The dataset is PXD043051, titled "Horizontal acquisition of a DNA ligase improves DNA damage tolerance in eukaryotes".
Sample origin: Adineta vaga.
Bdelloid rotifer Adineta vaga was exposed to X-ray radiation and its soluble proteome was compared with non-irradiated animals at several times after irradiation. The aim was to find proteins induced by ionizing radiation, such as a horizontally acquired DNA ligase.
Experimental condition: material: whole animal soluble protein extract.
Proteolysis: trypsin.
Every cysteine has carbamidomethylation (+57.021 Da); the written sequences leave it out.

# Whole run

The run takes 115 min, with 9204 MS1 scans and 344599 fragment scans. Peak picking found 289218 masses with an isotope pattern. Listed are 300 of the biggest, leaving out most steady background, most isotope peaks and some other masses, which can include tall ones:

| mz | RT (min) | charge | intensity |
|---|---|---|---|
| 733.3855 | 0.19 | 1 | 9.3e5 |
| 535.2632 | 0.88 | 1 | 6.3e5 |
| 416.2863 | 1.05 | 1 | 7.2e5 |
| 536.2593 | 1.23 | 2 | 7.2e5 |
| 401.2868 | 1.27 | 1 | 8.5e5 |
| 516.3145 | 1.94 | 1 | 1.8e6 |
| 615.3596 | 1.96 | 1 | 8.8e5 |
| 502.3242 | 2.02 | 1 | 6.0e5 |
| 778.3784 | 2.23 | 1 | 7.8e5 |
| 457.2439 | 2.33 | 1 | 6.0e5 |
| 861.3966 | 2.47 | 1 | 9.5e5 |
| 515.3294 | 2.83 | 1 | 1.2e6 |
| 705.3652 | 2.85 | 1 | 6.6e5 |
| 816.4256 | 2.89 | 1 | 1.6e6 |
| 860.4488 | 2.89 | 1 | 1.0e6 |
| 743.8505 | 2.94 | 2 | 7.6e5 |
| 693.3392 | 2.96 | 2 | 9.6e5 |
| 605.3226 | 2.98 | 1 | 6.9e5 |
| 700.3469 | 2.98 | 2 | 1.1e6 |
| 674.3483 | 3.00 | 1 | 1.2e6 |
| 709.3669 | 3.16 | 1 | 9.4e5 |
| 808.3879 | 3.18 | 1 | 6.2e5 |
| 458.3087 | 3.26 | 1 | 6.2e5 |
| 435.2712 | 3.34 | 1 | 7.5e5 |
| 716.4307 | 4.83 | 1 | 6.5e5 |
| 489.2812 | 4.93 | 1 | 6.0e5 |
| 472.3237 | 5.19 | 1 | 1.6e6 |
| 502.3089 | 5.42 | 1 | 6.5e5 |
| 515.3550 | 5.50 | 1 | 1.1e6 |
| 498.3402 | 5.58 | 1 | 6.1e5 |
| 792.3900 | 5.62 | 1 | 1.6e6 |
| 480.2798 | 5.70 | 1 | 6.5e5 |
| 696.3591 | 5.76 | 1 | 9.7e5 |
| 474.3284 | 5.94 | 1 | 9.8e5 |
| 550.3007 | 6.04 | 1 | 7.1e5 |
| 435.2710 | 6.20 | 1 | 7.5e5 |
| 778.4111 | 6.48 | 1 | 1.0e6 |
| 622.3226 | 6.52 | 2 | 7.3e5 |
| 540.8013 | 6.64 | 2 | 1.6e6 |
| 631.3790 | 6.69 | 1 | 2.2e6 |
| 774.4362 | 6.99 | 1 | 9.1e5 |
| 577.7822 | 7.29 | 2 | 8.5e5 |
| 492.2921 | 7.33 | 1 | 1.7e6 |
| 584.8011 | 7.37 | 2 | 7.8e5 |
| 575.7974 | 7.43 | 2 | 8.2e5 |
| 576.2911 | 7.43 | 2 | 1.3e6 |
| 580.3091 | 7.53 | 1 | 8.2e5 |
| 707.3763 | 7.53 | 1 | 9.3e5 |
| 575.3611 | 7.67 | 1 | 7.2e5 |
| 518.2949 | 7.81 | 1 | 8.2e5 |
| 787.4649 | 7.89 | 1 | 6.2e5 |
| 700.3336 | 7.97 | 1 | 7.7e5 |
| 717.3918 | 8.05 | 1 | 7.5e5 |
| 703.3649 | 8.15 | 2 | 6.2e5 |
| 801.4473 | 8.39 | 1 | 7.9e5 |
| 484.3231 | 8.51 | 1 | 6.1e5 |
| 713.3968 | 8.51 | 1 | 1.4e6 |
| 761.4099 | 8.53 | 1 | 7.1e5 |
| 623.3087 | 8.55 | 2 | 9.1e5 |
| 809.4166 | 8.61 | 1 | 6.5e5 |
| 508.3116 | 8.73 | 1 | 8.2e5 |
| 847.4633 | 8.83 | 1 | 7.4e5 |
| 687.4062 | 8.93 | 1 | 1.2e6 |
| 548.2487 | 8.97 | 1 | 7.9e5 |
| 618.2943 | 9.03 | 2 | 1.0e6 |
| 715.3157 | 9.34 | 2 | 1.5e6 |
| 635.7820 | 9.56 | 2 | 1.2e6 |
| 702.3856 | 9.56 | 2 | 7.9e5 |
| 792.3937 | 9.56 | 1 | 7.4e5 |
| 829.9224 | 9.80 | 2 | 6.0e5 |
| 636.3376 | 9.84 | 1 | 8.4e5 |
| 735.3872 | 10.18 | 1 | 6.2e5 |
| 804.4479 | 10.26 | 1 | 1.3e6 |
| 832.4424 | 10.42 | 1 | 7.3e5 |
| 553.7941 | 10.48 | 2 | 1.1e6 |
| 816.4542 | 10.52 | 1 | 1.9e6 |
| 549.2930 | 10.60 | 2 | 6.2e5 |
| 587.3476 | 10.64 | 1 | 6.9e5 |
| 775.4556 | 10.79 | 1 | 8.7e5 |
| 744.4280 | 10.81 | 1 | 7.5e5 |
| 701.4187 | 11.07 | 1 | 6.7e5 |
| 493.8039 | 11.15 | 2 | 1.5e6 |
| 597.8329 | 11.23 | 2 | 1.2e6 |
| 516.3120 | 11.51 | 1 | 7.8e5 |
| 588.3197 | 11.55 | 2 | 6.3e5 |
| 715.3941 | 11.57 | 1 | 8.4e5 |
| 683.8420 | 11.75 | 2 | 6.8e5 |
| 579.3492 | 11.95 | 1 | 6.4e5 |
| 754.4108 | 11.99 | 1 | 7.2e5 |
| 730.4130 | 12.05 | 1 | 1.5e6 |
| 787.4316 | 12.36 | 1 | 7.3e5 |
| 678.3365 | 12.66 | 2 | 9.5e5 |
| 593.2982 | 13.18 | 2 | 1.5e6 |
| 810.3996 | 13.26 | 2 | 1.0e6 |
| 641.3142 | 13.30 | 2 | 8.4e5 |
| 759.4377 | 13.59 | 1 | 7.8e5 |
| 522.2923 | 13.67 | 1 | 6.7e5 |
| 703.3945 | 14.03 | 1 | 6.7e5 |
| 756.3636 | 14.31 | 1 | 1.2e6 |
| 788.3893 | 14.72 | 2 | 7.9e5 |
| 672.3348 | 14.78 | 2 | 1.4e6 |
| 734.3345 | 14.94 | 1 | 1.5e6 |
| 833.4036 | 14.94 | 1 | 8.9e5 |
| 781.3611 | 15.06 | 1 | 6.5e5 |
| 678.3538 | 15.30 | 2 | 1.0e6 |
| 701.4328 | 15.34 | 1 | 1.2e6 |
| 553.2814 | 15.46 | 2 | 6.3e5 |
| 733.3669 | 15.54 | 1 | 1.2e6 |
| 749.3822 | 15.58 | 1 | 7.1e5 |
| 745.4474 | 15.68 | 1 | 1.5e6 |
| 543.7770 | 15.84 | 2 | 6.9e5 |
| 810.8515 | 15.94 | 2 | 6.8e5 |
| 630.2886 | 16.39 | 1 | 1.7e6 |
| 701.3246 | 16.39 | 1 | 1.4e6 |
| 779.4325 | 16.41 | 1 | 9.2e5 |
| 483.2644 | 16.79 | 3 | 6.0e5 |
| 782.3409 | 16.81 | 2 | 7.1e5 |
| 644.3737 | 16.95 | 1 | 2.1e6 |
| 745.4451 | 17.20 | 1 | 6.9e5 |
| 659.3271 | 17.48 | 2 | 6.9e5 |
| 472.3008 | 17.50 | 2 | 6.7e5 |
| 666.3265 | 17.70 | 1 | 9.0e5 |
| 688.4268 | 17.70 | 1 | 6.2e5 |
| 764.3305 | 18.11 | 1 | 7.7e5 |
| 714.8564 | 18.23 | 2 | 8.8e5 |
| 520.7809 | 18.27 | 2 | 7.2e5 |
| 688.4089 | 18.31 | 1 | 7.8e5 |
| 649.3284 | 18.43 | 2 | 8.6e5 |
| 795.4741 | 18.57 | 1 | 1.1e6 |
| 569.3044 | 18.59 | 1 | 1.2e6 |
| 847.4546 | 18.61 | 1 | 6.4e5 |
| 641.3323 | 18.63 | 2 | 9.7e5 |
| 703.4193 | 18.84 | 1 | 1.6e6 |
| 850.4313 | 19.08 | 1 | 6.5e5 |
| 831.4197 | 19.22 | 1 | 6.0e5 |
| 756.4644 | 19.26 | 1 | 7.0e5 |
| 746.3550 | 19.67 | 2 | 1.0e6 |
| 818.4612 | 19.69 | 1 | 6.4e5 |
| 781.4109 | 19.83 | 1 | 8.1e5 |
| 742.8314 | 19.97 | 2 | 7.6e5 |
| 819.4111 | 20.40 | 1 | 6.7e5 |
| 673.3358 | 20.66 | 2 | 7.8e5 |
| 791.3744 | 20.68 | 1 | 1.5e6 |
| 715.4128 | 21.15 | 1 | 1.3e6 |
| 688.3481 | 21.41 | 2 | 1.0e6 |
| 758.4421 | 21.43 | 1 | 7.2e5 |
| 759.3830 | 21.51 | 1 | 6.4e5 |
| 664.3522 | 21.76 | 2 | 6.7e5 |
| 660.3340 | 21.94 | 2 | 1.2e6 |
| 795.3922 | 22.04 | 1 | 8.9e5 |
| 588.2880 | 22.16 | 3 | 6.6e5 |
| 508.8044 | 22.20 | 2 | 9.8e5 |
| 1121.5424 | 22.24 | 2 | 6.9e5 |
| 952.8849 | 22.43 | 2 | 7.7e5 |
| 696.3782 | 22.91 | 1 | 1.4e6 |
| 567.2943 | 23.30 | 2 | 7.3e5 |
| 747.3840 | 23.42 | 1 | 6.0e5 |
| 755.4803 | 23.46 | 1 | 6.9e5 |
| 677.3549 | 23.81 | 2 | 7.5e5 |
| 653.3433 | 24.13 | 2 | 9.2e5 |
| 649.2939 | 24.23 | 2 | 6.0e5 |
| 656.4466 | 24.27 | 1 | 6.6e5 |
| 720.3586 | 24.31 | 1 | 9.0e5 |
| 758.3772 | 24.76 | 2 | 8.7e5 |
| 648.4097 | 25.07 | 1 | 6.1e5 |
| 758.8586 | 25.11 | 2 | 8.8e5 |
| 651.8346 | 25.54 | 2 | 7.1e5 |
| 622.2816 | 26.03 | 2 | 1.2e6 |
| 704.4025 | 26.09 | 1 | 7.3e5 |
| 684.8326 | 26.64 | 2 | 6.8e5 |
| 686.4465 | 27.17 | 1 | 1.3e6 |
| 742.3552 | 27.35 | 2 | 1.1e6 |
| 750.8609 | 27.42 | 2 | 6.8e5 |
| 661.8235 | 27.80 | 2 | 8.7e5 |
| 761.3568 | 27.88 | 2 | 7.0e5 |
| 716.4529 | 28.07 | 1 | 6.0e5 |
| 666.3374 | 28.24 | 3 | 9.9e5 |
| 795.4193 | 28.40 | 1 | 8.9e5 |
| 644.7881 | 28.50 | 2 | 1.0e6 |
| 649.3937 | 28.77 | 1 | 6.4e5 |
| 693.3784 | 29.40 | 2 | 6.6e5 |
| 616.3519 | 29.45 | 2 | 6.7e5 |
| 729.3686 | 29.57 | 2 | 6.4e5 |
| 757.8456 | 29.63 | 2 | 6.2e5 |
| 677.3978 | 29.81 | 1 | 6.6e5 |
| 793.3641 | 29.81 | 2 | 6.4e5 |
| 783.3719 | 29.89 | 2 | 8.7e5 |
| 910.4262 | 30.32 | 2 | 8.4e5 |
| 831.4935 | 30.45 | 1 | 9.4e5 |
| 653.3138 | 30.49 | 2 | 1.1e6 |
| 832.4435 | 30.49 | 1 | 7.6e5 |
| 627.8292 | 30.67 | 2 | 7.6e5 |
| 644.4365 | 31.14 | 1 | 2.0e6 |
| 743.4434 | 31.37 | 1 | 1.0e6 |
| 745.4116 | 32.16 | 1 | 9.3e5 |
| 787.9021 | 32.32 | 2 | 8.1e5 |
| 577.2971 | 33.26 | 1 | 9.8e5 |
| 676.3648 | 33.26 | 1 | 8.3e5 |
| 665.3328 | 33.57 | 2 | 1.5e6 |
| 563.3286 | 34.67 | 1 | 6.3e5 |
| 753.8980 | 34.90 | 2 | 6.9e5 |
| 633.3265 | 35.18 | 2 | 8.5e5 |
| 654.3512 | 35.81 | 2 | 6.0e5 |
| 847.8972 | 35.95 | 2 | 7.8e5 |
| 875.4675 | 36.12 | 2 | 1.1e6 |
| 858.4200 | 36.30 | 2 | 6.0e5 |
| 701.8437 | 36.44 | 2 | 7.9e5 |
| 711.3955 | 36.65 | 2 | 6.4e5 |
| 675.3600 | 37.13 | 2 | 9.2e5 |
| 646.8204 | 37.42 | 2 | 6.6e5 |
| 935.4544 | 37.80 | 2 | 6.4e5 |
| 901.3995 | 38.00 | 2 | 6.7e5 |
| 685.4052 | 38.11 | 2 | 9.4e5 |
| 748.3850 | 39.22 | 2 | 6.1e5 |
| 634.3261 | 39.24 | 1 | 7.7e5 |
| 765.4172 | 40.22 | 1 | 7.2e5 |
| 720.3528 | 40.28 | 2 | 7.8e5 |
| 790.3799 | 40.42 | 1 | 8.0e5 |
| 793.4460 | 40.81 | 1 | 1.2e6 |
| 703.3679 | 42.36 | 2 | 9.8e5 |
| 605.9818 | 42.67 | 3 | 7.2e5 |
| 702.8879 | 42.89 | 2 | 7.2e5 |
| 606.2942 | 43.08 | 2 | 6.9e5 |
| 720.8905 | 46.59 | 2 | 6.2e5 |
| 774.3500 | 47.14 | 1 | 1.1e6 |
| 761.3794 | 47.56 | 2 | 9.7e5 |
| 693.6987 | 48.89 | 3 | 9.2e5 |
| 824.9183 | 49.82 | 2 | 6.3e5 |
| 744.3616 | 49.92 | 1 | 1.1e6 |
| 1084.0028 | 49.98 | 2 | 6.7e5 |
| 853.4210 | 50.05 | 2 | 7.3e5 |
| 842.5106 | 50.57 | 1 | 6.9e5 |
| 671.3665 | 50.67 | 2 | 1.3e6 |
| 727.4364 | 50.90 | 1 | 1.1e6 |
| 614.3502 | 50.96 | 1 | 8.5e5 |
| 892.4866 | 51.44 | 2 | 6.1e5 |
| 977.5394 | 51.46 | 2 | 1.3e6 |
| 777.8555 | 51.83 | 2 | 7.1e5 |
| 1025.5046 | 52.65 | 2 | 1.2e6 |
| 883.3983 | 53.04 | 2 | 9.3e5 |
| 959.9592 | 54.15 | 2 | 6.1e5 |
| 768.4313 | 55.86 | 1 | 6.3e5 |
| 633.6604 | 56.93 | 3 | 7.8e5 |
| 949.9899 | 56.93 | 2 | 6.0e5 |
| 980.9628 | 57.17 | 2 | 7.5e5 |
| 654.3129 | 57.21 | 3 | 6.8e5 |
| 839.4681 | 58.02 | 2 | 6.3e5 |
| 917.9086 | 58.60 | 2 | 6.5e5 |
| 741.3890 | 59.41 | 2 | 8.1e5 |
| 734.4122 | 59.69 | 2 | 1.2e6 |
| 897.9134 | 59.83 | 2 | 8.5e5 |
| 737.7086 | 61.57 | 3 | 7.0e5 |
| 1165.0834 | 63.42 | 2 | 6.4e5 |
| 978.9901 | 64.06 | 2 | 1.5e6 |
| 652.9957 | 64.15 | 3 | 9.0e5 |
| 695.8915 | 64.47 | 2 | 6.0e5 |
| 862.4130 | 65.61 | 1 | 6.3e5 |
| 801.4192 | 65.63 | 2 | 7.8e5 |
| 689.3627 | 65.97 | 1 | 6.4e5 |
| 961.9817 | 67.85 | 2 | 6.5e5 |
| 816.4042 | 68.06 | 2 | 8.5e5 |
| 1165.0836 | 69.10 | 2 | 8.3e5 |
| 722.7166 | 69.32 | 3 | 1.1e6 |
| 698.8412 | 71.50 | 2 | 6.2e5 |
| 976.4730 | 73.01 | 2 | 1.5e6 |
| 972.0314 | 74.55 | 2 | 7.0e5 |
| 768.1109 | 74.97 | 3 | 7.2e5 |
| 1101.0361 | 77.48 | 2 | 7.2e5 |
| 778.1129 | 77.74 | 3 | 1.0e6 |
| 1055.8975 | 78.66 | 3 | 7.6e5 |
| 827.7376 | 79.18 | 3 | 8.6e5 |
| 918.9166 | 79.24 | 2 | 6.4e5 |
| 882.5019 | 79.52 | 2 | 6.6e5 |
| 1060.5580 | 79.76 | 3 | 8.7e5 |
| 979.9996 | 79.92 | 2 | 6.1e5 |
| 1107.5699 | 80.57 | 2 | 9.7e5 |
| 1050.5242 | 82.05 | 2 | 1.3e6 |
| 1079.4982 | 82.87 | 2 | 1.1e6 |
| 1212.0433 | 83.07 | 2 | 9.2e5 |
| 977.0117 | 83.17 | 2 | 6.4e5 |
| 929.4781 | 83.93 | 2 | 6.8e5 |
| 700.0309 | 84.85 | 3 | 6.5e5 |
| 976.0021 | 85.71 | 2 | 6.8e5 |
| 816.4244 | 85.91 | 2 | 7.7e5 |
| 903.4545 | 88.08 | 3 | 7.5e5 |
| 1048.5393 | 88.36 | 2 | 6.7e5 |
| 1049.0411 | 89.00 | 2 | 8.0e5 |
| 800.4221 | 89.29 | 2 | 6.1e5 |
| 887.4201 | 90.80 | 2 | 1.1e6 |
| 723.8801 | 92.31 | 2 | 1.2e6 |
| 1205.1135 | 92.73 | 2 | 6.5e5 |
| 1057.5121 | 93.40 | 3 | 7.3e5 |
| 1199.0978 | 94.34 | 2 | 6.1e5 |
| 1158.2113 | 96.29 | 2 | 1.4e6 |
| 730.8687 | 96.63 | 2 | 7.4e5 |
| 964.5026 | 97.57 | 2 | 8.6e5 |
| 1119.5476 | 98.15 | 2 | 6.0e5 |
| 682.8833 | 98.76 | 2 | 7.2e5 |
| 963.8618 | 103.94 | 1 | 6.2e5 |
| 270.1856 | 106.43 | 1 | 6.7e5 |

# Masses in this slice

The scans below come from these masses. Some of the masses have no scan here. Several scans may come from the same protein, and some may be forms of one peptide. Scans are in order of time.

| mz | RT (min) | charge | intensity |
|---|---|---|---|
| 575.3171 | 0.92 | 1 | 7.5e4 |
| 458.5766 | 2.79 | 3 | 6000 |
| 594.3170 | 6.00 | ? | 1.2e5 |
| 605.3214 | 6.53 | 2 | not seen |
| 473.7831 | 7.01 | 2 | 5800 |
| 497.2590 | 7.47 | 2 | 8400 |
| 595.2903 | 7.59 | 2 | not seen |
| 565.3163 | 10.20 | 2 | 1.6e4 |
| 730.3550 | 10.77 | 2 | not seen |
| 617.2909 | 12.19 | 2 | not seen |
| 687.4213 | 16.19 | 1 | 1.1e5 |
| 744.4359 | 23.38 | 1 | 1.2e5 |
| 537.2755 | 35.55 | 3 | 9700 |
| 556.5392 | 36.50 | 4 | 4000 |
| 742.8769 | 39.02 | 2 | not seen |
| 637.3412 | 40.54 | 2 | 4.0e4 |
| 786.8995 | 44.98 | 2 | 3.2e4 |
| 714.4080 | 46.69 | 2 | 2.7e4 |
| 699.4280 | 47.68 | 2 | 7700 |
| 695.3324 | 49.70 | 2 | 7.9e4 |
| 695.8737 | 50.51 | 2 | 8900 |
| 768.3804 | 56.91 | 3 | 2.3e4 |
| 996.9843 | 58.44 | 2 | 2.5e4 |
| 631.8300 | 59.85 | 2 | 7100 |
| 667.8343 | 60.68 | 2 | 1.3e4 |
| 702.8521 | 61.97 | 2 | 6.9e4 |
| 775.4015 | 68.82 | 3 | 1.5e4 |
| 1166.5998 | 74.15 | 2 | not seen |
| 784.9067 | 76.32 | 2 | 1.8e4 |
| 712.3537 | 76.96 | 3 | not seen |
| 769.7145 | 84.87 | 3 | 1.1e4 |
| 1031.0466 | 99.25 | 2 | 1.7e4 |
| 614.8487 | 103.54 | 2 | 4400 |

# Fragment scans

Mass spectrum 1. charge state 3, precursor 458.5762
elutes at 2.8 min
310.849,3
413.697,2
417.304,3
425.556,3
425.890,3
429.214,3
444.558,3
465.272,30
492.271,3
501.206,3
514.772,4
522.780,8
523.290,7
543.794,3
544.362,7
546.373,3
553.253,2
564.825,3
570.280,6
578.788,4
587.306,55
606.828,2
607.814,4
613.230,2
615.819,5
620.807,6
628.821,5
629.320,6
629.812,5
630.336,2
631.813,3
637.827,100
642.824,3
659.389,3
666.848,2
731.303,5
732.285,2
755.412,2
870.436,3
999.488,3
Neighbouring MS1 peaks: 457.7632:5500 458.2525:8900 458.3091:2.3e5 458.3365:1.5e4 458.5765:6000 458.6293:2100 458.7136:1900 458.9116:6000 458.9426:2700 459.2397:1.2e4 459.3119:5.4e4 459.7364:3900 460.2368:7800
Interpreted peaks:
* 425.556 = y10 3+
* 425.890 = y10 3+ M+1
* 465.272 = y7 2+
* 501.206 = int DNRD
* 522.780 = y8 2+
* 544.362 = y4
* 578.788 = y9-NH3 2+
* 587.306 = y9 2+
* 628.821 = y10-H2O 2+
* 629.320 = y10-NH3 2+
* 637.827 = y10 2+
* 659.389 = y5
Candidates, best first: {"VTEDNRDQLKR": "almost certain"}

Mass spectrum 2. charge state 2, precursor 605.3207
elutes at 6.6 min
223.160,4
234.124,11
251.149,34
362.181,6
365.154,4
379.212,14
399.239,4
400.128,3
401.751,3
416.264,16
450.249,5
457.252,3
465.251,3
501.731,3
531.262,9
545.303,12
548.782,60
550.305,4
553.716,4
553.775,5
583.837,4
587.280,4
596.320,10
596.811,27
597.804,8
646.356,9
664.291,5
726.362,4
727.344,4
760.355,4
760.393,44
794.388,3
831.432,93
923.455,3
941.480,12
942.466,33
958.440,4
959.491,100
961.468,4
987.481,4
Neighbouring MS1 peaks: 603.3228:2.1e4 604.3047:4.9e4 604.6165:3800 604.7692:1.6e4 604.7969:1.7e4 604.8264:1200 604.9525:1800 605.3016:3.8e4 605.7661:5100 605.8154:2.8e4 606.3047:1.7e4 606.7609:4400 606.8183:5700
Interpreted peaks:
* 223.160 = a2
* 251.149 = b2
* 362.181 = b3-NH3
* 379.212 = b3
* 399.239 = y3-NH3
* 416.264 = y3
* 450.249 = b4
* 545.303 = y4
* 548.782 = y9 2+
* 596.320 = parent-H2O 2+
* 596.811 = parent-NH3 2+
* 646.356 = y5
* 760.393 = y6
* 794.388 = b7
* 831.432 = y7
* 941.480 = y8-H2O
* 942.466 = y8-NH3
* 959.491 = y8
Candidates, best first: {"LHQANTELQR": "almost certain"}

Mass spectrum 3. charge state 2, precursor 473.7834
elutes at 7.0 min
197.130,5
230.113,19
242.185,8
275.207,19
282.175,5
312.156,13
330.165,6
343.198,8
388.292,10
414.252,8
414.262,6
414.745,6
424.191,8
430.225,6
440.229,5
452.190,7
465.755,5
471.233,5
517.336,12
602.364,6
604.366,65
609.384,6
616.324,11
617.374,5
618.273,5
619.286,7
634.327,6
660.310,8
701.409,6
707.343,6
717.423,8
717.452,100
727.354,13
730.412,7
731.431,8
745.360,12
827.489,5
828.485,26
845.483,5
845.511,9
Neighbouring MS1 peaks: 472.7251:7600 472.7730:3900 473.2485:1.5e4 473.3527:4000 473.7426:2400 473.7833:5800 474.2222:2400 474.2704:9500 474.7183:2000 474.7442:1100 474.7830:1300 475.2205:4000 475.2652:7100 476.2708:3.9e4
Interpreted peaks:
* 230.113 = b2
* 242.185 = int LK
* 275.207 = y2
* 312.156 = int ISE-H2O
* 330.165 = int ISE
* 343.198 = b3
* 388.292 = y3
* 414.252 = y7-H2O 2+
* 414.745 = y7-NH3 2+
* 430.225 = b4
* 517.336 = y4
* 604.366 = y5
* 717.452 = y6
* 828.485 = y7-NH3
* 845.511 = y7
Candidates, best first: {"TQISELKK": "almost certain"}

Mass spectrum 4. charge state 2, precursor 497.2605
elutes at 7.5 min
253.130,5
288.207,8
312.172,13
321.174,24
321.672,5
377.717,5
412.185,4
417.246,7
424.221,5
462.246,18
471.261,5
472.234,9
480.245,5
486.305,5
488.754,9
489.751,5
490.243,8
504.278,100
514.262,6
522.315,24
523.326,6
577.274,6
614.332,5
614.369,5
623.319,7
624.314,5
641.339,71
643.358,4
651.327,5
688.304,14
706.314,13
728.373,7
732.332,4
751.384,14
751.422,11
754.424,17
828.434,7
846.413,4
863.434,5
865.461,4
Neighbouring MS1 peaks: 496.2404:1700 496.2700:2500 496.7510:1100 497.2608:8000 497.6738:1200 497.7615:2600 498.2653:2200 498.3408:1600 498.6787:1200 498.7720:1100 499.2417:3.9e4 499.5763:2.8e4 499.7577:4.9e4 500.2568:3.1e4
Interpreted peaks:
* 288.207 = y2
* 312.172 = y5-H2O 2+
* 321.174 = y5 2+
* 377.717 = y6 2+
* 417.246 = y3
* 462.246 = a4
* 472.234 = b4-H2O
* 488.754 = parent-NH3 2+
* 490.243 = b4
* 504.278 = y4
* 577.274 = b5
* 623.319 = y5-H2O
* 624.314 = y5-NH3
* 641.339 = y5
* 688.304 = b6-H2O
* 706.314 = b6
* 754.424 = y6
* 865.461 = y7-NH3
Candidates, best first: {"(pyro)-EQLHSEIR": "more likely than not"}

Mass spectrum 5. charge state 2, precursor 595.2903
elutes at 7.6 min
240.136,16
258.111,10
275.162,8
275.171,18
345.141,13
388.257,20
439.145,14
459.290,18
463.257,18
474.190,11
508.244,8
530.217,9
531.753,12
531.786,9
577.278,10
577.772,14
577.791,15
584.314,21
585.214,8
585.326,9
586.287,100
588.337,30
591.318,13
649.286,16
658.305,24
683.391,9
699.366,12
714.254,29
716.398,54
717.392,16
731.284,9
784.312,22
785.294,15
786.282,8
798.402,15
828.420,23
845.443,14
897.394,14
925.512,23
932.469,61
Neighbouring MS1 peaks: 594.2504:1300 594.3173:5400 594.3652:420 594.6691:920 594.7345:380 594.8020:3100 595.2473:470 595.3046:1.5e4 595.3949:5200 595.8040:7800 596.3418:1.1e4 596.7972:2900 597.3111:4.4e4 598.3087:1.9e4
Interpreted peaks:
* 258.111 = b2
* 275.171 = y2
* 345.141 = b3
* 388.257 = y3
* 459.290 = y4
* 474.190 = b4
* 585.214 = b5-NH3
* 586.287 = parent-H2O 2+
* 588.337 = y5
* 699.366 = y6-NH3
* 714.254 = b6-NH3
* 716.398 = y6
* 731.284 = b6
* 784.312 = b7-H2O
* 785.294 = b7-NH3
* 828.420 = y7-NH3
* 845.443 = y7
* 897.394 = b8-H2O
* 932.469 = y8
Candidates, best first: {"QESEQEAIQK": "almost certain"}

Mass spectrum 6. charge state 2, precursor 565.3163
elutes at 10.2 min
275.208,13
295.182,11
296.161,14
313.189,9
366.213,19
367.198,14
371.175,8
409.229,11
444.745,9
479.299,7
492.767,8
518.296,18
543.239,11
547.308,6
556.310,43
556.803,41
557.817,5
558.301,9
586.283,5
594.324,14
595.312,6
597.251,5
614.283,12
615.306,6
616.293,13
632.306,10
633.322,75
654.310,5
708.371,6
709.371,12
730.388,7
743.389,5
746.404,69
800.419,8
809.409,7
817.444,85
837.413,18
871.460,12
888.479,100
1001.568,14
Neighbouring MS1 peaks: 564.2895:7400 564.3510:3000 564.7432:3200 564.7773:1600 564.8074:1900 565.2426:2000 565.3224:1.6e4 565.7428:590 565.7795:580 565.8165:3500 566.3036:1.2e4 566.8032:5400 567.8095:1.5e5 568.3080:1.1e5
Interpreted peaks:
* 275.208 = y2
* 295.182 = b3-H2O
* 296.161 = b3-NH3
* 313.189 = b3
* 366.213 = b4-H2O
* 367.198 = b4-NH3
* 409.229 = y7 2+
* 444.745 = y8 2+
* 479.299 = b5-H2O
* 492.767 = y9-NH3 2+
* 518.296 = y4
* 556.310 = parent-H2O 2+
* 556.803 = parent-NH3 2+
* 594.324 = b6-H2O
* 595.312 = b6-NH3
* 615.306 = y5-H2O
* 616.293 = y5-NH3
* 633.322 = y5
* 708.371 = b7-H2O
* 746.404 = y6
* 800.419 = y7-NH3
* 817.444 = y7
* 837.413 = b8-H2O
* 871.460 = y8-NH3
* 888.479 = y8
* 1001.568 = y9
Candidates, best first: {"QIAALDNEKK": "almost certain"}

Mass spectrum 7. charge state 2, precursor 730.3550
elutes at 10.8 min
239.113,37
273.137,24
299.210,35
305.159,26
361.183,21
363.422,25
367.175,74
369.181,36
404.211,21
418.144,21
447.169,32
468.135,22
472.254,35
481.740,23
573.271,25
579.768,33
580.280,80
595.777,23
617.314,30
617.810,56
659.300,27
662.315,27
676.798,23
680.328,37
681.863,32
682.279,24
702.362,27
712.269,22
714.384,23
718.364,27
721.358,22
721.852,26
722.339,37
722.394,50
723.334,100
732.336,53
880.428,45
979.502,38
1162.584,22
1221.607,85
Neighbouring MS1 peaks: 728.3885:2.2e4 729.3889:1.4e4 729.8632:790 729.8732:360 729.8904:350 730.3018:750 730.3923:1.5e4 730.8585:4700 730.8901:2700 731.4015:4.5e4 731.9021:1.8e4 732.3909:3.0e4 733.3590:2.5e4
Interpreted peaks:
* 239.113 = b2
* 367.175 = b3
* 481.740 = y8-NH3 2+
* 580.280 = b5
* 721.358 = parent-H2O 2+
* 721.852 = parent-NH3 2+
* 880.428 = y7
* 979.502 = y8
* 1221.607 = y10
Candidates, best first: {"THQNVYNISNNR": "highly likely"}

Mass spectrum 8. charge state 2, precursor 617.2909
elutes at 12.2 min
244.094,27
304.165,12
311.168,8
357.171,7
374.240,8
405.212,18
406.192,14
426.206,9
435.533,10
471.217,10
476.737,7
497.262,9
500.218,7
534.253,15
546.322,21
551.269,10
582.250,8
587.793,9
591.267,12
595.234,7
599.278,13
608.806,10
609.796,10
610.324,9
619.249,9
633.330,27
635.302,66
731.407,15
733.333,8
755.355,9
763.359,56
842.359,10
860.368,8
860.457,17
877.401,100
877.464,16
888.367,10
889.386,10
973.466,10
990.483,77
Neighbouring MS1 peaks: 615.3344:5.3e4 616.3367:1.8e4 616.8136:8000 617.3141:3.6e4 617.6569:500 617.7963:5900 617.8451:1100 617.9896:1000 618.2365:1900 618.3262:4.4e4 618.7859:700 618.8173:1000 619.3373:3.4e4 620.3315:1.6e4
Interpreted peaks:
* 244.094 = b2
* 304.165 = y2
* 357.171 = b3
* 405.212 = y3
* 471.217 = b4
* 551.269 = y9-NH3 2+
* 582.250 = b5-NH3
* 599.278 = b5
* 635.302 = y5
* 763.359 = y6
* 860.368 = y7-NH3
* 877.401 = y7
* 973.466 = y8-NH3
* 990.483 = y8
Candidates, best first: {"DQLNQSE(me)TER": "about even"}

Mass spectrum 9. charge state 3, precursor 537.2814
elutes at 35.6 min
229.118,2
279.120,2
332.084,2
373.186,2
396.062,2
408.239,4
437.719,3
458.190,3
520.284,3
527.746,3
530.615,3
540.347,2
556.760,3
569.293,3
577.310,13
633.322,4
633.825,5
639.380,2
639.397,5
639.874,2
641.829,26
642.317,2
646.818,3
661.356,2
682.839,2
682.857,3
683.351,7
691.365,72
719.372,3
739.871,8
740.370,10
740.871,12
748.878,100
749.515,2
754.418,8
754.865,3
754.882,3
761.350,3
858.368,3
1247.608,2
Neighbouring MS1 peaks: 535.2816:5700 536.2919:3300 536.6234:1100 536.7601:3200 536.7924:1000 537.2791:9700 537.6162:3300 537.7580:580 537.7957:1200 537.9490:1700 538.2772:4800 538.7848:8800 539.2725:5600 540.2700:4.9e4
Interpreted peaks:
* 229.118 = b2
* 373.186 = int RDT
* 408.239 = y3-NH3
* 458.190 = int DVEN
* 520.284 = y8 2+
* 527.746 = b9-H2O 2+
* 577.310 = y9 2+
* 633.322 = y10-NH3 2+
* 633.825 = y10-NH3 2+ M+1
* 639.397 = y5
* 641.829 = y10 2+
* 682.857 = y11-NH3 2+
* 691.365 = y11 2+
* 739.871 = y12-H2O 2+
* 740.370 = y12-NH3 2+
* 740.871 = y12-NH3 2+ M+1
* 748.878 = y12 2+
* 754.418 = y6
Candidates, best first: {"IDVENERDTLLHR": "almost certain"}

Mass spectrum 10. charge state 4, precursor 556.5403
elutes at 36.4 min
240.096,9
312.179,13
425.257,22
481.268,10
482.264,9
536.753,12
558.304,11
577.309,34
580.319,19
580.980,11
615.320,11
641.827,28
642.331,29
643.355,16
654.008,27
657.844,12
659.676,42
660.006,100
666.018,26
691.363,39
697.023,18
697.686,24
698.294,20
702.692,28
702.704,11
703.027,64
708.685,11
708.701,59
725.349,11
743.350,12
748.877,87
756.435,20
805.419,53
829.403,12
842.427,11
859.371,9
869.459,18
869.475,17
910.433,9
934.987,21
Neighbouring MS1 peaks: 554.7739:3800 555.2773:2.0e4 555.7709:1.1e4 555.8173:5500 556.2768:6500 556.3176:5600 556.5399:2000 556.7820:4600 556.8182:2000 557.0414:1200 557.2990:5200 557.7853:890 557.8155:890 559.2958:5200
Against scan 9, this peptide measures about 613.31 Da heavier. Shared peaks include scan 9's y9 2+, y10 2+, y11 2+ and y12 2+. Shifted by that mass: that scan's b2 to 842.427 (b7 here).
Interpreted peaks:
* 312.179 = y2
* 425.257 = y3
* 577.309 = y9 2+
* 641.827 = y10 2+
* 642.331 = y10 2+ M+1
* 691.363 = y11 2+
* 708.701 = y17 3+
* 748.877 = y12 2+
* 805.419 = y13 2+
* 842.427 = b7
* 869.459 = y14 2+
Candidates, best first: {"VEQEKIDVENERDTLLHR": "almost certain"}

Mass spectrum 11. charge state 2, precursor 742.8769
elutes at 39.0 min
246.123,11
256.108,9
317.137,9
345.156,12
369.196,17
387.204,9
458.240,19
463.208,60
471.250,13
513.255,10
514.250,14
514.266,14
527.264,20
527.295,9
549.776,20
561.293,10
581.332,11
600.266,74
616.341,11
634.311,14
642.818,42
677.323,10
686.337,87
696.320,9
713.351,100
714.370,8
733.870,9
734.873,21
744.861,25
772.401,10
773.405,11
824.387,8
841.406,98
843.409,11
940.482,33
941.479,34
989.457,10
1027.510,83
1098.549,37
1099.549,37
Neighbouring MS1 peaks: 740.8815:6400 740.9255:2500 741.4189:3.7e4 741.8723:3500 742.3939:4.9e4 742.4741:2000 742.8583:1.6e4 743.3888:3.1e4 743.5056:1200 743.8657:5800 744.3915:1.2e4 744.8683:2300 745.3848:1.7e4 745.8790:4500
Interpreted peaks:
* 345.156 = int SWA
* 369.196 = b3-H2O
* 387.204 = b3
* 458.240 = b4
* 463.208 = y3
* 514.266 = y8 2+
* 527.264 = b5-H2O
* 549.776 = y9 2+
* 600.266 = y4
* 634.311 = y10-NH3 2+
* 642.818 = y10 2+
* 677.323 = y11-H2O 2+
* 686.337 = y11 2+
* 696.320 = y5-NH3
* 713.351 = y5
* 733.870 = parent-H2O 2+
* 772.401 = b7
* 824.387 = y6-NH3
* 841.406 = y6
* 940.482 = y7
* 941.479 = y7 M+1
* 1027.510 = y8
* 1098.549 = y9
* 1099.549 = y9 M+1
Candidates, best first: {"ISWASVQLHCQR": "almost certain"}

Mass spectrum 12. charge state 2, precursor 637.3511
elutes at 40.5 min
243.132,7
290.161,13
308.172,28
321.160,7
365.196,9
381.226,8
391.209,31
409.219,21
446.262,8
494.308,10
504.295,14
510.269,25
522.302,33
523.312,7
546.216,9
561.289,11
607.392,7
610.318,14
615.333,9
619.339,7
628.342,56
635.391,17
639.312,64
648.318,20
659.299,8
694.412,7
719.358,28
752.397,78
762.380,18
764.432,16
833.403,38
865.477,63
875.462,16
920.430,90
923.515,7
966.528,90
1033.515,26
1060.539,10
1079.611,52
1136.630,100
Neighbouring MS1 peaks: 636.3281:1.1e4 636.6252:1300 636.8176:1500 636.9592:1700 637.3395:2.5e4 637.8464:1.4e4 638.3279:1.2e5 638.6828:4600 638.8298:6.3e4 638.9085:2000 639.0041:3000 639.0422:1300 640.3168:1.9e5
Interpreted peaks:
* 290.161 = b3-H2O
* 308.172 = b3
* 321.160 = y2-NH3
* 381.226 = a4
* 391.209 = b4-H2O
* 409.219 = b4
* 494.308 = a5
* 504.295 = b5-H2O
* 510.269 = y4
* 522.302 = b5
* 607.392 = a6
* 628.342 = parent-H2O 2+
* 635.391 = b6
* 639.312 = y5
* 752.397 = y6
* 764.432 = b7
* 865.477 = b8
* 966.528 = y8
* 1079.611 = y9
* 1136.630 = y10
Candidates, best first: {"HGLTLIETAYR": "almost certain"}

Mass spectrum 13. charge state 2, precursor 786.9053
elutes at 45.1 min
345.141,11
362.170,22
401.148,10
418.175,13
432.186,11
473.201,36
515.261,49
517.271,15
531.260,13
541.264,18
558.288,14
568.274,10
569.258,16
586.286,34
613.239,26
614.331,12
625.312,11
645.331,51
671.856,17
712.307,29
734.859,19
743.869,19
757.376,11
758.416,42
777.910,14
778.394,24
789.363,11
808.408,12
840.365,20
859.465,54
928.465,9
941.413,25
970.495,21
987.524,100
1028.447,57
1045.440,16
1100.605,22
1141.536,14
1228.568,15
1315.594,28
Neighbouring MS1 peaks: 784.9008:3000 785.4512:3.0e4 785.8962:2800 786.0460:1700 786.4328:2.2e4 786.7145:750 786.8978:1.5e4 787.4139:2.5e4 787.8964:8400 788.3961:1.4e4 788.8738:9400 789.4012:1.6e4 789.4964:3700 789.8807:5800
Interpreted peaks:
* 345.141 = b3
* 473.201 = b4
* 517.271 = y4
* 558.288 = a5
* 568.274 = b5-H2O
* 569.258 = b5-NH3
* 586.286 = b5
* 645.331 = y5
* 671.856 = y11 2+
* 758.416 = y6
* 778.394 = parent-NH3 2+
* 859.465 = y7
* 928.465 = b8
* 970.495 = y8-NH3
* 987.524 = y8
* 1100.605 = y9
Candidates, best first: {"TENQIQTLQDNLR": "almost certain"}

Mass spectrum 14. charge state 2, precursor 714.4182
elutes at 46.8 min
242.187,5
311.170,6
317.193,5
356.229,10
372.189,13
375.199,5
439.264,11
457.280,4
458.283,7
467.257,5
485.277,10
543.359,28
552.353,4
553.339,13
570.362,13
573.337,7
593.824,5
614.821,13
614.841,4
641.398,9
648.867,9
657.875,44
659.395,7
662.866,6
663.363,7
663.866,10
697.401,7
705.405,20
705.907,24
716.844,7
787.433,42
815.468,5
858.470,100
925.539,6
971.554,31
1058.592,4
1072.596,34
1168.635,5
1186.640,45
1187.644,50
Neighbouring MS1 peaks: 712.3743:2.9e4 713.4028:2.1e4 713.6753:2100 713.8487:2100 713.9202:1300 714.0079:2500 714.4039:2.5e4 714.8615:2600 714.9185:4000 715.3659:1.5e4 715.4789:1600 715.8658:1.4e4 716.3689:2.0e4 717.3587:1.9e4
Interpreted peaks:
* 242.187 = b2
* 317.193 = y3
* 356.229 = b3
* 439.264 = b4-H2O
* 457.280 = b4
* 543.359 = y5
* 552.353 = b5-H2O
* 553.339 = b5-NH3
* 570.362 = b5
* 593.824 = y11 2+
* 641.398 = b6
* 648.867 = y12-H2O 2+
* 657.875 = y12 2+
* 705.405 = parent-H2O 2+
* 705.907 = parent-NH3 2+
* 787.433 = y7
* 858.470 = y8
* 971.554 = y9
* 1072.596 = y10
* 1168.635 = y11-H2O
* 1186.640 = y11
* 1187.644 = y11 M+1
Candidates, best first: {"LKNTLAEDLIAAR": "almost certain"}

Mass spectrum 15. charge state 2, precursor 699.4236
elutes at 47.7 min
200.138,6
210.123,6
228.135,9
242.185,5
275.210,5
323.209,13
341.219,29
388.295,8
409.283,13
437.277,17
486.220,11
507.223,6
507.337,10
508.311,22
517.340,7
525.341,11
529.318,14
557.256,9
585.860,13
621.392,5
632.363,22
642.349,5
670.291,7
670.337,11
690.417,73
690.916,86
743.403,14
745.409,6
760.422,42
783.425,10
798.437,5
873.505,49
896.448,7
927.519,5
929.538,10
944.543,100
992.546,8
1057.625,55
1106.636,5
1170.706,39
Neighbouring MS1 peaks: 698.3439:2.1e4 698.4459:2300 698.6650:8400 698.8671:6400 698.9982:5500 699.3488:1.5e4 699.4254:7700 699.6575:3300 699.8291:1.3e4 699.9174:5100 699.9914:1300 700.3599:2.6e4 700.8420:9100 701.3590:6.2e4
Interpreted peaks:
* 200.138 = a2
* 210.123 = b2-H2O
* 228.135 = b2
* 242.185 = int LK
* 275.210 = y2
* 323.209 = b3-H2O
* 341.219 = b3
* 388.295 = y3
* 437.277 = b4-NH3
* 486.220 = int LQDE
* 508.311 = b5-NH3
* 517.340 = y4
* 525.341 = b5
* 529.318 = y9 2+
* 585.860 = y10 2+
* 621.392 = b6-NH3
* 632.363 = y5
* 690.417 = parent-H2O 2+
* 690.916 = parent-NH3 2+
* 760.422 = y6
* 873.505 = y7
* 927.519 = y8-NH3
* 944.543 = y8
* 992.546 = b9-H2O
* 1057.625 = y9
* 1170.706 = y10
Candidates, best first: {"QVILALQDELKK": "almost certain"}

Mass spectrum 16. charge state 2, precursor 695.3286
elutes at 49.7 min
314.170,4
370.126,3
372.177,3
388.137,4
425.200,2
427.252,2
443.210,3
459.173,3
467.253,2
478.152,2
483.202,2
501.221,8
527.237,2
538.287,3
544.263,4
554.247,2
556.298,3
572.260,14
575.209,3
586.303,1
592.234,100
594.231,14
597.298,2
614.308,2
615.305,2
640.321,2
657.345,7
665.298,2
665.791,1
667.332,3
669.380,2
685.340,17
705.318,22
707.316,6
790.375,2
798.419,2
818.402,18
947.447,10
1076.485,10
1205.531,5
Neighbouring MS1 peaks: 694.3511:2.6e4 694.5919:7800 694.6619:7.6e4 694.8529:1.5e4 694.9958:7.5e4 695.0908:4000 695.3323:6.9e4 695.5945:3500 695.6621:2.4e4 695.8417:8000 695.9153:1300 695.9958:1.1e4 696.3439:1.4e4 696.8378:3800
Interpreted peaks: no assignments
Candidates, best first: unassigned

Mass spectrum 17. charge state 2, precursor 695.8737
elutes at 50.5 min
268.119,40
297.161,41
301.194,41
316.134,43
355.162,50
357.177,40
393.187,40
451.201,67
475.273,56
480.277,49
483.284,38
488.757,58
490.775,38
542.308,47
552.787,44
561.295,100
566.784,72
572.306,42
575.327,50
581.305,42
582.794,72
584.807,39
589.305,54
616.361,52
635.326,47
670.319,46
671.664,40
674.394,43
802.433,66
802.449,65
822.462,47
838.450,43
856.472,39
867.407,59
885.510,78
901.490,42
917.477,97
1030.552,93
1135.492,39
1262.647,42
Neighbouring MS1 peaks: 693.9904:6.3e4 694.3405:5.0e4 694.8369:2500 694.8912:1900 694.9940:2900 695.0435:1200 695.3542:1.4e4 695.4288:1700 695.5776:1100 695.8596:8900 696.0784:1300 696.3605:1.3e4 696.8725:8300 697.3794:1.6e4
Interpreted peaks:
* 357.177 = int LDQ
* 561.295 = y5
* 572.306 = y10-H2O 2+
* 581.305 = y10 2+
* 589.305 = b5
* 674.394 = y6
* 802.449 = y7
* 917.477 = b8
* 1030.552 = y9
* 1262.647 = y11
Candidates, best first: {"KTMLDQISGLER": "almost certain"}

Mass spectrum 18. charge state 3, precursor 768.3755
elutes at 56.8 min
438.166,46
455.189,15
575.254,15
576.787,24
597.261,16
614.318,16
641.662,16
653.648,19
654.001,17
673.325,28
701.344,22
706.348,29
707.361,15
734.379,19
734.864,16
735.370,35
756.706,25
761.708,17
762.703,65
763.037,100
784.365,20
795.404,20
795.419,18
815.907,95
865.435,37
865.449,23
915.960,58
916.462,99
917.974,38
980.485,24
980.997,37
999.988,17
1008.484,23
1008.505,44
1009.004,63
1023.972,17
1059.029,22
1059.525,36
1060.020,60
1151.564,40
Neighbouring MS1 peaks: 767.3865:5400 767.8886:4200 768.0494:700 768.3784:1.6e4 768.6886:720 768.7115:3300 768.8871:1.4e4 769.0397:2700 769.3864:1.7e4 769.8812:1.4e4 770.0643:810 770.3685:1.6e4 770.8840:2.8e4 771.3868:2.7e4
Interpreted peaks:
* 455.189 = b5-H2O
* 576.787 = b11 2+
* 673.325 = b7
* 734.379 = y12 2+
* 762.703 = parent-NH3 3+
* 763.037 = parent-NH3 3+ M+1
* 795.404 = y6
* 815.907 = y13 2+
* 865.435 = y14 2+
* 915.960 = y15 2+
* 916.462 = y15 2+ M+1
* 999.988 = y17-NH3 2+
* 1008.505 = y17 2+
* 1009.004 = y17 2+ M+1
* 1059.029 = y18 2+
* 1059.525 = y18 2+ M+1
* 1060.020 = y18 2+ M+2
* 1151.564 = y9
Candidates, best first: {"GETGQTVYTSKPCVLFCDLK": "highly likely"}

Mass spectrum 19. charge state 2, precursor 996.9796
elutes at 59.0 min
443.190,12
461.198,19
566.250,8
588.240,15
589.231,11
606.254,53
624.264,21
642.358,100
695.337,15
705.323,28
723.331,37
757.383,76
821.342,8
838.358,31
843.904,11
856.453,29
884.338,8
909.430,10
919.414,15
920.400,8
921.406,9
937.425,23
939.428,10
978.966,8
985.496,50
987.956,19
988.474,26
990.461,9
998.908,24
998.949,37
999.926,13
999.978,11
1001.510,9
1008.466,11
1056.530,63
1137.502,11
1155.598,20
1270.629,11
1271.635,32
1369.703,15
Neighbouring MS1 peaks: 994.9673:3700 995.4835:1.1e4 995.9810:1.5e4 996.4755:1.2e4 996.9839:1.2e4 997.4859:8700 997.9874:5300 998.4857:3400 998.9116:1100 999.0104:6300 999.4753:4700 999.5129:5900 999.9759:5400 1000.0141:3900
Interpreted peaks:
* 443.190 = b5-H2O
* 461.198 = b5
* 606.254 = b6-H2O
* 624.264 = b6
* 642.358 = y5
* 695.337 = a7
* 705.323 = b7-H2O
* 723.331 = b7
* 757.383 = y6
* 838.358 = b8
* 856.453 = y7
* 909.430 = y16-NH3 2+
* 919.414 = b9-H2O
* 920.400 = b9-NH3
* 921.406 = b9-NH3 M+1
* 937.425 = b9
* 985.496 = y8
* 988.474 = parent-NH3 2+
* 990.461 = b10-H2O
* 1008.466 = b10
* 1056.530 = y9
* 1137.502 = b11
* 1155.598 = y10
* 1270.629 = y11
* 1369.703 = y12
Candidates, best first: {"SANSTYVDVAEVDPEQIR": "almost certain"}

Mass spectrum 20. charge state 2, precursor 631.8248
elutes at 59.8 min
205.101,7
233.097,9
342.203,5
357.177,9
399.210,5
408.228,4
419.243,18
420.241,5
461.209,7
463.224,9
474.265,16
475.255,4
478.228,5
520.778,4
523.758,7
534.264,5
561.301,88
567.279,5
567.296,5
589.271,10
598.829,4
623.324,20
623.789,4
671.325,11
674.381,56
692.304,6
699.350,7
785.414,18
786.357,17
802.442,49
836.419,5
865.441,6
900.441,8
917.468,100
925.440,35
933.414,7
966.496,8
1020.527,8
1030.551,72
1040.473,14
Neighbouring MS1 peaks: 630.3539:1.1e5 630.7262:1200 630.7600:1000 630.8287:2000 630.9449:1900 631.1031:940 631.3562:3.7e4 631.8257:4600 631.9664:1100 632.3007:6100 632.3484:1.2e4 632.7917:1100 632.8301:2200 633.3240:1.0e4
Against scan 17, the neutral mass is about 128.10 Da lighter. Recurring here: that scan's y5, y6, y7 and y9. Shifted by that mass: scan 17's b5 to 461.209 (b4 here).
Interpreted peaks:
* 205.101 = a2
* 233.097 = b2
* 357.177 = int LDQ
* 461.209 = b4
* 474.265 = y4
* 561.301 = y5
* 589.271 = b5
* 674.381 = y6
* 785.414 = y7-NH3
* 802.442 = y7
* 900.441 = y8-NH3
* 917.468 = y8
* 1030.551 = y9
Candidates, best first: {"TMLDQISGLER": "almost certain"}

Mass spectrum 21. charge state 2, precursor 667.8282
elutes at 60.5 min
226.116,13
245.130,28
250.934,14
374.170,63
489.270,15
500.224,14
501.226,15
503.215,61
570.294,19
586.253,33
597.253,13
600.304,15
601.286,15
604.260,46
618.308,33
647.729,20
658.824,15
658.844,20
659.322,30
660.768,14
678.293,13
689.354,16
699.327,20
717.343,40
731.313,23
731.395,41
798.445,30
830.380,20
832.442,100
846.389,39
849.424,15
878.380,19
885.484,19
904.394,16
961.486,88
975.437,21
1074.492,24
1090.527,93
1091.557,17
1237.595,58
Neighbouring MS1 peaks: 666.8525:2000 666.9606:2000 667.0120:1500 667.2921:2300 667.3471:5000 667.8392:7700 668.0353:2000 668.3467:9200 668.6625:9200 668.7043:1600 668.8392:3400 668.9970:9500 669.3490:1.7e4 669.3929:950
Interpreted peaks:
* 245.130 = b2
* 374.170 = b3
* 489.270 = y4
* 503.215 = b4
* 586.253 = b5-H2O
* 600.304 = y5-H2O
* 601.286 = y5-NH3
* 604.260 = b5
* 618.308 = y5
* 658.824 = parent-H2O 2+
* 659.322 = parent-NH3 2+
* 689.354 = a6
* 699.327 = b6-H2O
* 717.343 = b6
* 731.395 = y6
* 832.442 = y7
* 846.389 = b7
* 961.486 = y8
* 975.437 = b8
* 1074.492 = b9
* 1090.527 = y9
* 1237.595 = y10
Candidates, best first: {"PFEETLEEVNK": "almost certain"}

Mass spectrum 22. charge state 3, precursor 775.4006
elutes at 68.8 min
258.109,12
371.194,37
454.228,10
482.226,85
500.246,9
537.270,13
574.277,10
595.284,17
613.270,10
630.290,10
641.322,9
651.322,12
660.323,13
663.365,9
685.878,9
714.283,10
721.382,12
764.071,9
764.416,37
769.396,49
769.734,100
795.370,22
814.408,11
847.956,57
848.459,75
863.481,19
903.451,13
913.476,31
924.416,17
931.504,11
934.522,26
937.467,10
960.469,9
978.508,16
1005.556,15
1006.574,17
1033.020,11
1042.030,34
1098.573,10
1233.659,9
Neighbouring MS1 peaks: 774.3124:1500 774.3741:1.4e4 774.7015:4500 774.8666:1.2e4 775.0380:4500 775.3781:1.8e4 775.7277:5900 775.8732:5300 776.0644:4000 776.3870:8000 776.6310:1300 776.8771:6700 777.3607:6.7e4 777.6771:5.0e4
Interpreted peaks:
* 258.109 = int EQ
* 371.194 = b3
* 482.226 = b4-NH3
* 537.270 = b10-H2O 2+
* 613.270 = b5-NH3
* 630.290 = b5
* 651.322 = b12-H2O 2+
* 660.323 = b12 2+
* 663.365 = y6
* 685.878 = y13 2+
* 721.382 = y14 2+
* 764.416 = y7
* 769.396 = parent-H2O 3+
* 769.734 = parent-NH3 3+
* 847.956 = y17 2+
* 848.459 = y17 2+ M+1
* 863.481 = y8
* 913.476 = y18 2+
* 934.522 = y9
* 1005.556 = y10
* 1033.020 = y20-H2O 2+
* 1042.030 = y20 2+
* 1098.573 = y21 2+
* 1233.659 = y12
Candidates, best first: {"QLEQMPGVAHDLAAVTSNTLTK": "almost certain"}

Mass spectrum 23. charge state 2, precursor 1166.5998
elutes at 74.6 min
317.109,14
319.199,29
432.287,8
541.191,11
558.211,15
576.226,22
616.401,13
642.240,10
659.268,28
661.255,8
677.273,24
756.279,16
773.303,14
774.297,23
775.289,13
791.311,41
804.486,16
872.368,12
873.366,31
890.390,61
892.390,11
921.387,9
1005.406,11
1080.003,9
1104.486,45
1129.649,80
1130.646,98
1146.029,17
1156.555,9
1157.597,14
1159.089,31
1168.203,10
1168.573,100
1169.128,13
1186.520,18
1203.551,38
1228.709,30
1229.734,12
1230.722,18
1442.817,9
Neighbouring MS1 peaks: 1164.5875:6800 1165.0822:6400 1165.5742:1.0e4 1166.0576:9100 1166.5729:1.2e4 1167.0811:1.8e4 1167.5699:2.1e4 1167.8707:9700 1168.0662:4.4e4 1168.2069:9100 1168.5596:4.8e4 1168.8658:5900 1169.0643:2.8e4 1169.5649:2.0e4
Interpreted peaks:
* 317.109 = b3
* 319.199 = y3
* 432.287 = y4
* 558.211 = b6-H2O
* 576.226 = b6
* 616.401 = y6
* 659.268 = b7-H2O
* 677.273 = b7
* 773.303 = b8-H2O
* 774.297 = b8-NH3
* 791.311 = b8
* 804.486 = y8
* 872.368 = b9-H2O
* 873.366 = b9-NH3
* 890.390 = b9
* 1005.406 = b10
* 1104.486 = b11
* 1129.649 = y11
* 1130.646 = y11 M+1
* 1157.597 = parent-H2O 2+
* 1186.520 = b12-NH3
* 1203.551 = b12
* 1228.709 = y12
* 1442.817 = y14
Candidates, best first: {"SNDSTATNVDVVPLDSTALIATK": "almost certain"}

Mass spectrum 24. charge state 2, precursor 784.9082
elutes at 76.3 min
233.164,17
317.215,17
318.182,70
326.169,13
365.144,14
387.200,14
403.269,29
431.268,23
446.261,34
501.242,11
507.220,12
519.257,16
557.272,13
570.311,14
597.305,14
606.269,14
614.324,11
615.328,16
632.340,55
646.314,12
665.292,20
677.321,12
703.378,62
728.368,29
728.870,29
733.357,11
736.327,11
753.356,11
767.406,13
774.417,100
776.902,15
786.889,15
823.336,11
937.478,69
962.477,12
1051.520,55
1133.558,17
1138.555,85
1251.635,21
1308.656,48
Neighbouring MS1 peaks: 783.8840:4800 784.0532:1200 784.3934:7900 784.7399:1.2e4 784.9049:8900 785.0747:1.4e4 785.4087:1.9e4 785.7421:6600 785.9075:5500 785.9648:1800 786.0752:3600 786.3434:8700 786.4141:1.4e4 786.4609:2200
Interpreted peaks:
* 233.164 = a2
* 317.215 = y3
* 318.182 = b3
* 365.144 = int SNY
* 403.269 = a4
* 431.268 = b4
* 446.261 = y4
* 614.324 = b6-H2O
* 632.340 = b6
* 646.314 = y12-NH3 2+
* 703.378 = y6
* 728.368 = y13 2+
* 728.870 = y13 2+ M+1
* 774.417 = y7
* 937.478 = b9
* 1051.520 = y9
* 1138.555 = y10
* 1251.635 = y11
* 1308.656 = y12
Candidates, best first: {"IFGLSNYAAWEVAK": "almost certain"}

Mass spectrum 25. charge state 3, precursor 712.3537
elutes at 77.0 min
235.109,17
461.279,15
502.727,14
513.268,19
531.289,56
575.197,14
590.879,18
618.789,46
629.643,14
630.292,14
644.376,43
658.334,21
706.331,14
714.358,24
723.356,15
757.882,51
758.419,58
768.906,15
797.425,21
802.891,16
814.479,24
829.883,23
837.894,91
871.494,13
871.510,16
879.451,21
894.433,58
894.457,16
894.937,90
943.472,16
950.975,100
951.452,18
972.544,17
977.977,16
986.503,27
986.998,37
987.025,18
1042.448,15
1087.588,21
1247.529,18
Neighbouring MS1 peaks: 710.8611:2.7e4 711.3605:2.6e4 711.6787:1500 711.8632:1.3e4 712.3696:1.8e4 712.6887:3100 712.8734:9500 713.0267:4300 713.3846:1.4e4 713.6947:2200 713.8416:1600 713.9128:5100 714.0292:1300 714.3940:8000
Interpreted peaks:
* 235.109 = b2
* 461.279 = b4
* 531.289 = y5
* 644.376 = y6
* 658.334 = y11 2+
* 757.882 = y13 2+
* 758.419 = y7
* 802.891 = b13 2+
* 837.894 = y14 2+
* 871.494 = y8
* 894.433 = y15 2+
* 894.937 = y15 2+ M+1
* 950.975 = y16 2+
* 977.977 = y17-NH3 2+
* 986.503 = y17 2+
* 986.998 = y17 2+ M+1
* 1247.529 = b10-NH3
Candidates, best first: {"YALLCAQHCFLNLGDLAR": "almost certain"}

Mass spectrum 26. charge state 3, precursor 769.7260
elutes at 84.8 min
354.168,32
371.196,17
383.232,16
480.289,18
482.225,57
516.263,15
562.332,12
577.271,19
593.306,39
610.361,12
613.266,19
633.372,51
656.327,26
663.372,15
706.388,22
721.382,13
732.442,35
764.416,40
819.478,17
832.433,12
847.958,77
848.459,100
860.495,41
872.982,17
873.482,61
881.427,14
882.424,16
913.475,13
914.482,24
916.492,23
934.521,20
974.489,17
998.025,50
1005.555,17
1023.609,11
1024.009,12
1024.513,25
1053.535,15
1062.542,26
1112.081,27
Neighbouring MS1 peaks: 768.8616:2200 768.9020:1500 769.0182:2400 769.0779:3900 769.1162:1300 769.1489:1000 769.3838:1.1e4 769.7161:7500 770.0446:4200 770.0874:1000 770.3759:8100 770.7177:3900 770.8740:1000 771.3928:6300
Relative to scan 22, the neutral mass is about 17.02 Da lighter. The peaks in common include that scan's y6, y7, y9, y10, y14 2+, y17 2+ and y18 2+. Moved by the same mass: that scan's b3 to 354.168, b5 to 613.266.
Interpreted peaks:
* 354.168 = b3
* 371.196 = int LEQ
* 482.225 = b4
* 577.271 = int PGVAHD
* 613.266 = b5
* 663.372 = y6
* 721.382 = y14 2+
* 764.416 = y7
* 847.958 = y17 2+
* 848.459 = y17 2+ M+1
* 913.475 = y18 2+
* 934.521 = y9
* 1005.555 = y10
Candidates, best first: {"(pyro)-QLEQMPGVAHDLAAVTSNTLTK": "highly likely"}

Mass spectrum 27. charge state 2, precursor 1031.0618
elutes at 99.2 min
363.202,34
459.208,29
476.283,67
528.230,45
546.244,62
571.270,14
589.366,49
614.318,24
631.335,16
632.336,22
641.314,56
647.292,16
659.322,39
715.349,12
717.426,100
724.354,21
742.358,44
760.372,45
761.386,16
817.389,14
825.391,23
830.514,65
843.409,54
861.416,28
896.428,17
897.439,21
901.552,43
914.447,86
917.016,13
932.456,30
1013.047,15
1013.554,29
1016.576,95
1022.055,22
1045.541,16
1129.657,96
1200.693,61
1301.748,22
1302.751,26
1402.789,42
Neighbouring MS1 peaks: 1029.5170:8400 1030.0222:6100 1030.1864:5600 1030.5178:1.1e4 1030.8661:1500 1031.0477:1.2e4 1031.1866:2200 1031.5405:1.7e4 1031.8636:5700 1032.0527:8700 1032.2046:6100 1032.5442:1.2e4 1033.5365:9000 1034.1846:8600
Interpreted peaks:
* 363.202 = y3
* 459.208 = b4
* 476.283 = y4
* 528.230 = b5-H2O
* 546.244 = b5
* 589.366 = y5
* 641.314 = b6-H2O
* 659.322 = b6
* 717.426 = y6
* 742.358 = b7-H2O
* 760.372 = b7
* 830.514 = y7
* 843.409 = b8-H2O
* 861.416 = b8
* 901.552 = y8
* 914.447 = b9-H2O
* 932.456 = b9
* 1016.576 = y9
* 1022.055 = parent-H2O 2+
* 1045.541 = b10
* 1129.657 = y10
* 1200.693 = y11
* 1301.748 = y12
* 1302.751 = y12 M+1
* 1402.789 = y13
Candidates, best first: {"TEIDSLTTALDALQILSSR(me)": "highly likely"}

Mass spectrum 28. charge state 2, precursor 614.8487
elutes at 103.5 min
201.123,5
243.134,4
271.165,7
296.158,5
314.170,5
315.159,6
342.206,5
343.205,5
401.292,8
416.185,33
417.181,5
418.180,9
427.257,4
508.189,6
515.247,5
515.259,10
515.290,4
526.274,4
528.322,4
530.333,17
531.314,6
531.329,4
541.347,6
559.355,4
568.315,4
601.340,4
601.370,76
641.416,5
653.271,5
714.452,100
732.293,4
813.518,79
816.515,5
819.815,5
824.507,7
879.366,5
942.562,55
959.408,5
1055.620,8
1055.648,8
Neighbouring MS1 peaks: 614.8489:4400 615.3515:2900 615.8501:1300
Interpreted peaks:
* 243.134 = int IE
* 296.158 = int IAE-H2O
* 314.170 = int IAE
* 401.292 = y3
* 416.185 = b3
* 427.257 = int IAEI
* 515.259 = b4
* 528.322 = y9 2+
* 530.333 = y4
* 601.370 = y5
* 714.452 = y6
* 813.518 = y7
* 942.562 = y8
* 1055.648 = y9
Candidates, best first: {"(ac)-MIEVIAEILR": "almost certain"}

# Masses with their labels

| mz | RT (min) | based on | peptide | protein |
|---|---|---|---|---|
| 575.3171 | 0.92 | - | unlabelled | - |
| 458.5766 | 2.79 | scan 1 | VTEDNRDQLKR | Rootletin-like coiled-coil domain-containing protein (A0A814FXC3) |
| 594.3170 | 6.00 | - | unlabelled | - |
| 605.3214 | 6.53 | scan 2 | LHQANTELQR | Rootletin-like coiled-coil domain-containing protein (A0A814FXC3) |
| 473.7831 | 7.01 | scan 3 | TQISELKK | Rootletin-like coiled-coil domain-containing protein (A0A814FXC3) |
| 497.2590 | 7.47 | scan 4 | (pyro)-EQLHSEIR (uncertain) | Rootletin-like coiled-coil domain-containing protein (A0A814FXC3), if the peptide is right |
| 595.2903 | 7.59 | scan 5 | QESEQEAIQK | Rootletin-like coiled-coil domain-containing protein (A0A814FXC3) |
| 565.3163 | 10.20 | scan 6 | QIAALDNEKK | Rootletin-like coiled-coil domain-containing protein (A0A814FXC3) |
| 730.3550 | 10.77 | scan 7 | THQNVYNISNNR | Ubiquitin-protein ligase E3C (A0A813X186) |
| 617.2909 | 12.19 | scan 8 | DQLNQSE(me)TER (uncertain) | Rootletin-like coiled-coil domain-containing protein (A0A814FXC3), if the peptide is right |
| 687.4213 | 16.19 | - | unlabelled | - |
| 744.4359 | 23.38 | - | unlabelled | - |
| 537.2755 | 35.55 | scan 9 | IDVENERDTLLHR | Rootletin-like coiled-coil domain-containing protein (A0A814FXC3) |
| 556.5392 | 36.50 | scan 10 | VEQEKIDVENERDTLLHR | Rootletin-like coiled-coil domain-containing protein (A0A814FXC3) |
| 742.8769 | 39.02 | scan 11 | ISWASVQLHCQR | Ubiquitin-protein ligase E3C (A0A813X186) |
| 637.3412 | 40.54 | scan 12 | HGLTLIETAYR | NADP-dependent oxidoreductase domain-containing protein (A0A818PIP4) |
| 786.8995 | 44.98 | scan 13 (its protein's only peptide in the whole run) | TENQIQTLQDNLR | PX domain-containing protein (A0A815DR88) (rests on one peptide) |
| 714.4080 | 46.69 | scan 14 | LKNTLAEDLIAAR | Rootletin-like coiled-coil domain-containing protein (A0A814FXC3) |
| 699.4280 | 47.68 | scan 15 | QVILALQDELKK | a variant or close relative of Rootletin-like coiled-coil domain-containing protein (A0A814FXC3) |
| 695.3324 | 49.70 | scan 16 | unlabelled | - |
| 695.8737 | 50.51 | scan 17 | KTMLDQISGLER | Rootletin-like coiled-coil domain-containing protein (A0A814FXC3) |
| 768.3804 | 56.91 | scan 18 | GETGQTVYTSKPCVLFCDLK | Ubiquitin-protein ligase E3C (A0A813X186) |
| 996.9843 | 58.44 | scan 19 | SANSTYVDVAEVDPEQIR | Rootletin-like coiled-coil domain-containing protein (A0A814FXC3) |
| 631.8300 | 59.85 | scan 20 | TMLDQISGLER | Rootletin-like coiled-coil domain-containing protein (A0A814FXC3) |
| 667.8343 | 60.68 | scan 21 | PFEETLEEVNK | NADP-dependent oxidoreductase domain-containing protein (A0A818PIP4) |
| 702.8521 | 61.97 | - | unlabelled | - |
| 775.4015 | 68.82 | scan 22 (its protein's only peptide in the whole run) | QLEQMPGVAHDLAAVTSNTLTK | Uncharacterized protein (A0A815KL79) (rests on one peptide) |
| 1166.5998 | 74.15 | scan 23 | SNDSTATNVDVVPLDSTALIATK | Ubiquitin-protein ligase E3C (A0A813X186) |
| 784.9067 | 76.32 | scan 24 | IFGLSNYAAWEVAK | NADP-dependent oxidoreductase domain-containing protein (A0A818PIP4) |
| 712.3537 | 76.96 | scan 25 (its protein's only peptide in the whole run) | YALLCAQHCFLNLGDLAR | PIN domain-containing protein (A0A814F6L1) (rests on one peptide) |
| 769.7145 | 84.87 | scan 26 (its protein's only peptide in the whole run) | (pyro)-QLEQMPGVAHDLAAVTSNTLTK | Uncharacterized protein (A0A815KL79) (rests on one peptide) |
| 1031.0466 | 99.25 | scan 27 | TEIDSLTTALDALQILSSR(me) | Ubiquitin-protein ligase E3C (A0A813X186) |
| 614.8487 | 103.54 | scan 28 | (ac)-MIEVIAEILR | Ubiquitin-protein ligase E3C (A0A813X186) |

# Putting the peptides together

- Scans 1, 2, 3, 5, 6, 9, 10, 14, 15, 17, 19 and 20: 12 peptides of Rootletin-like coiled-coil domain-containing protein (XAT740_LOCUS12552, A0A814FXC3, Adineta ricciae) or of its close relatives. Scans 4 and 8 may belong here too.
- Scans 7, 11, 18, 23, 27 and 28: 6 peptides of Ubiquitin-protein ligase E3C (EDS130_LOCUS7683, A0A813X186, Adineta ricciae). These scans cover residues 1-10, 43-54, 78-120 and 210-240 of its 1469 residues.
- Scans 12, 21 and 24: 3 peptides of NADP-dependent oxidoreductase domain-containing protein (JYZ213_LOCUS43599, A0A818PIP4, Adineta steineri). These scans cover residues 122-132, 141-154 and 258-268 of its 330 residues.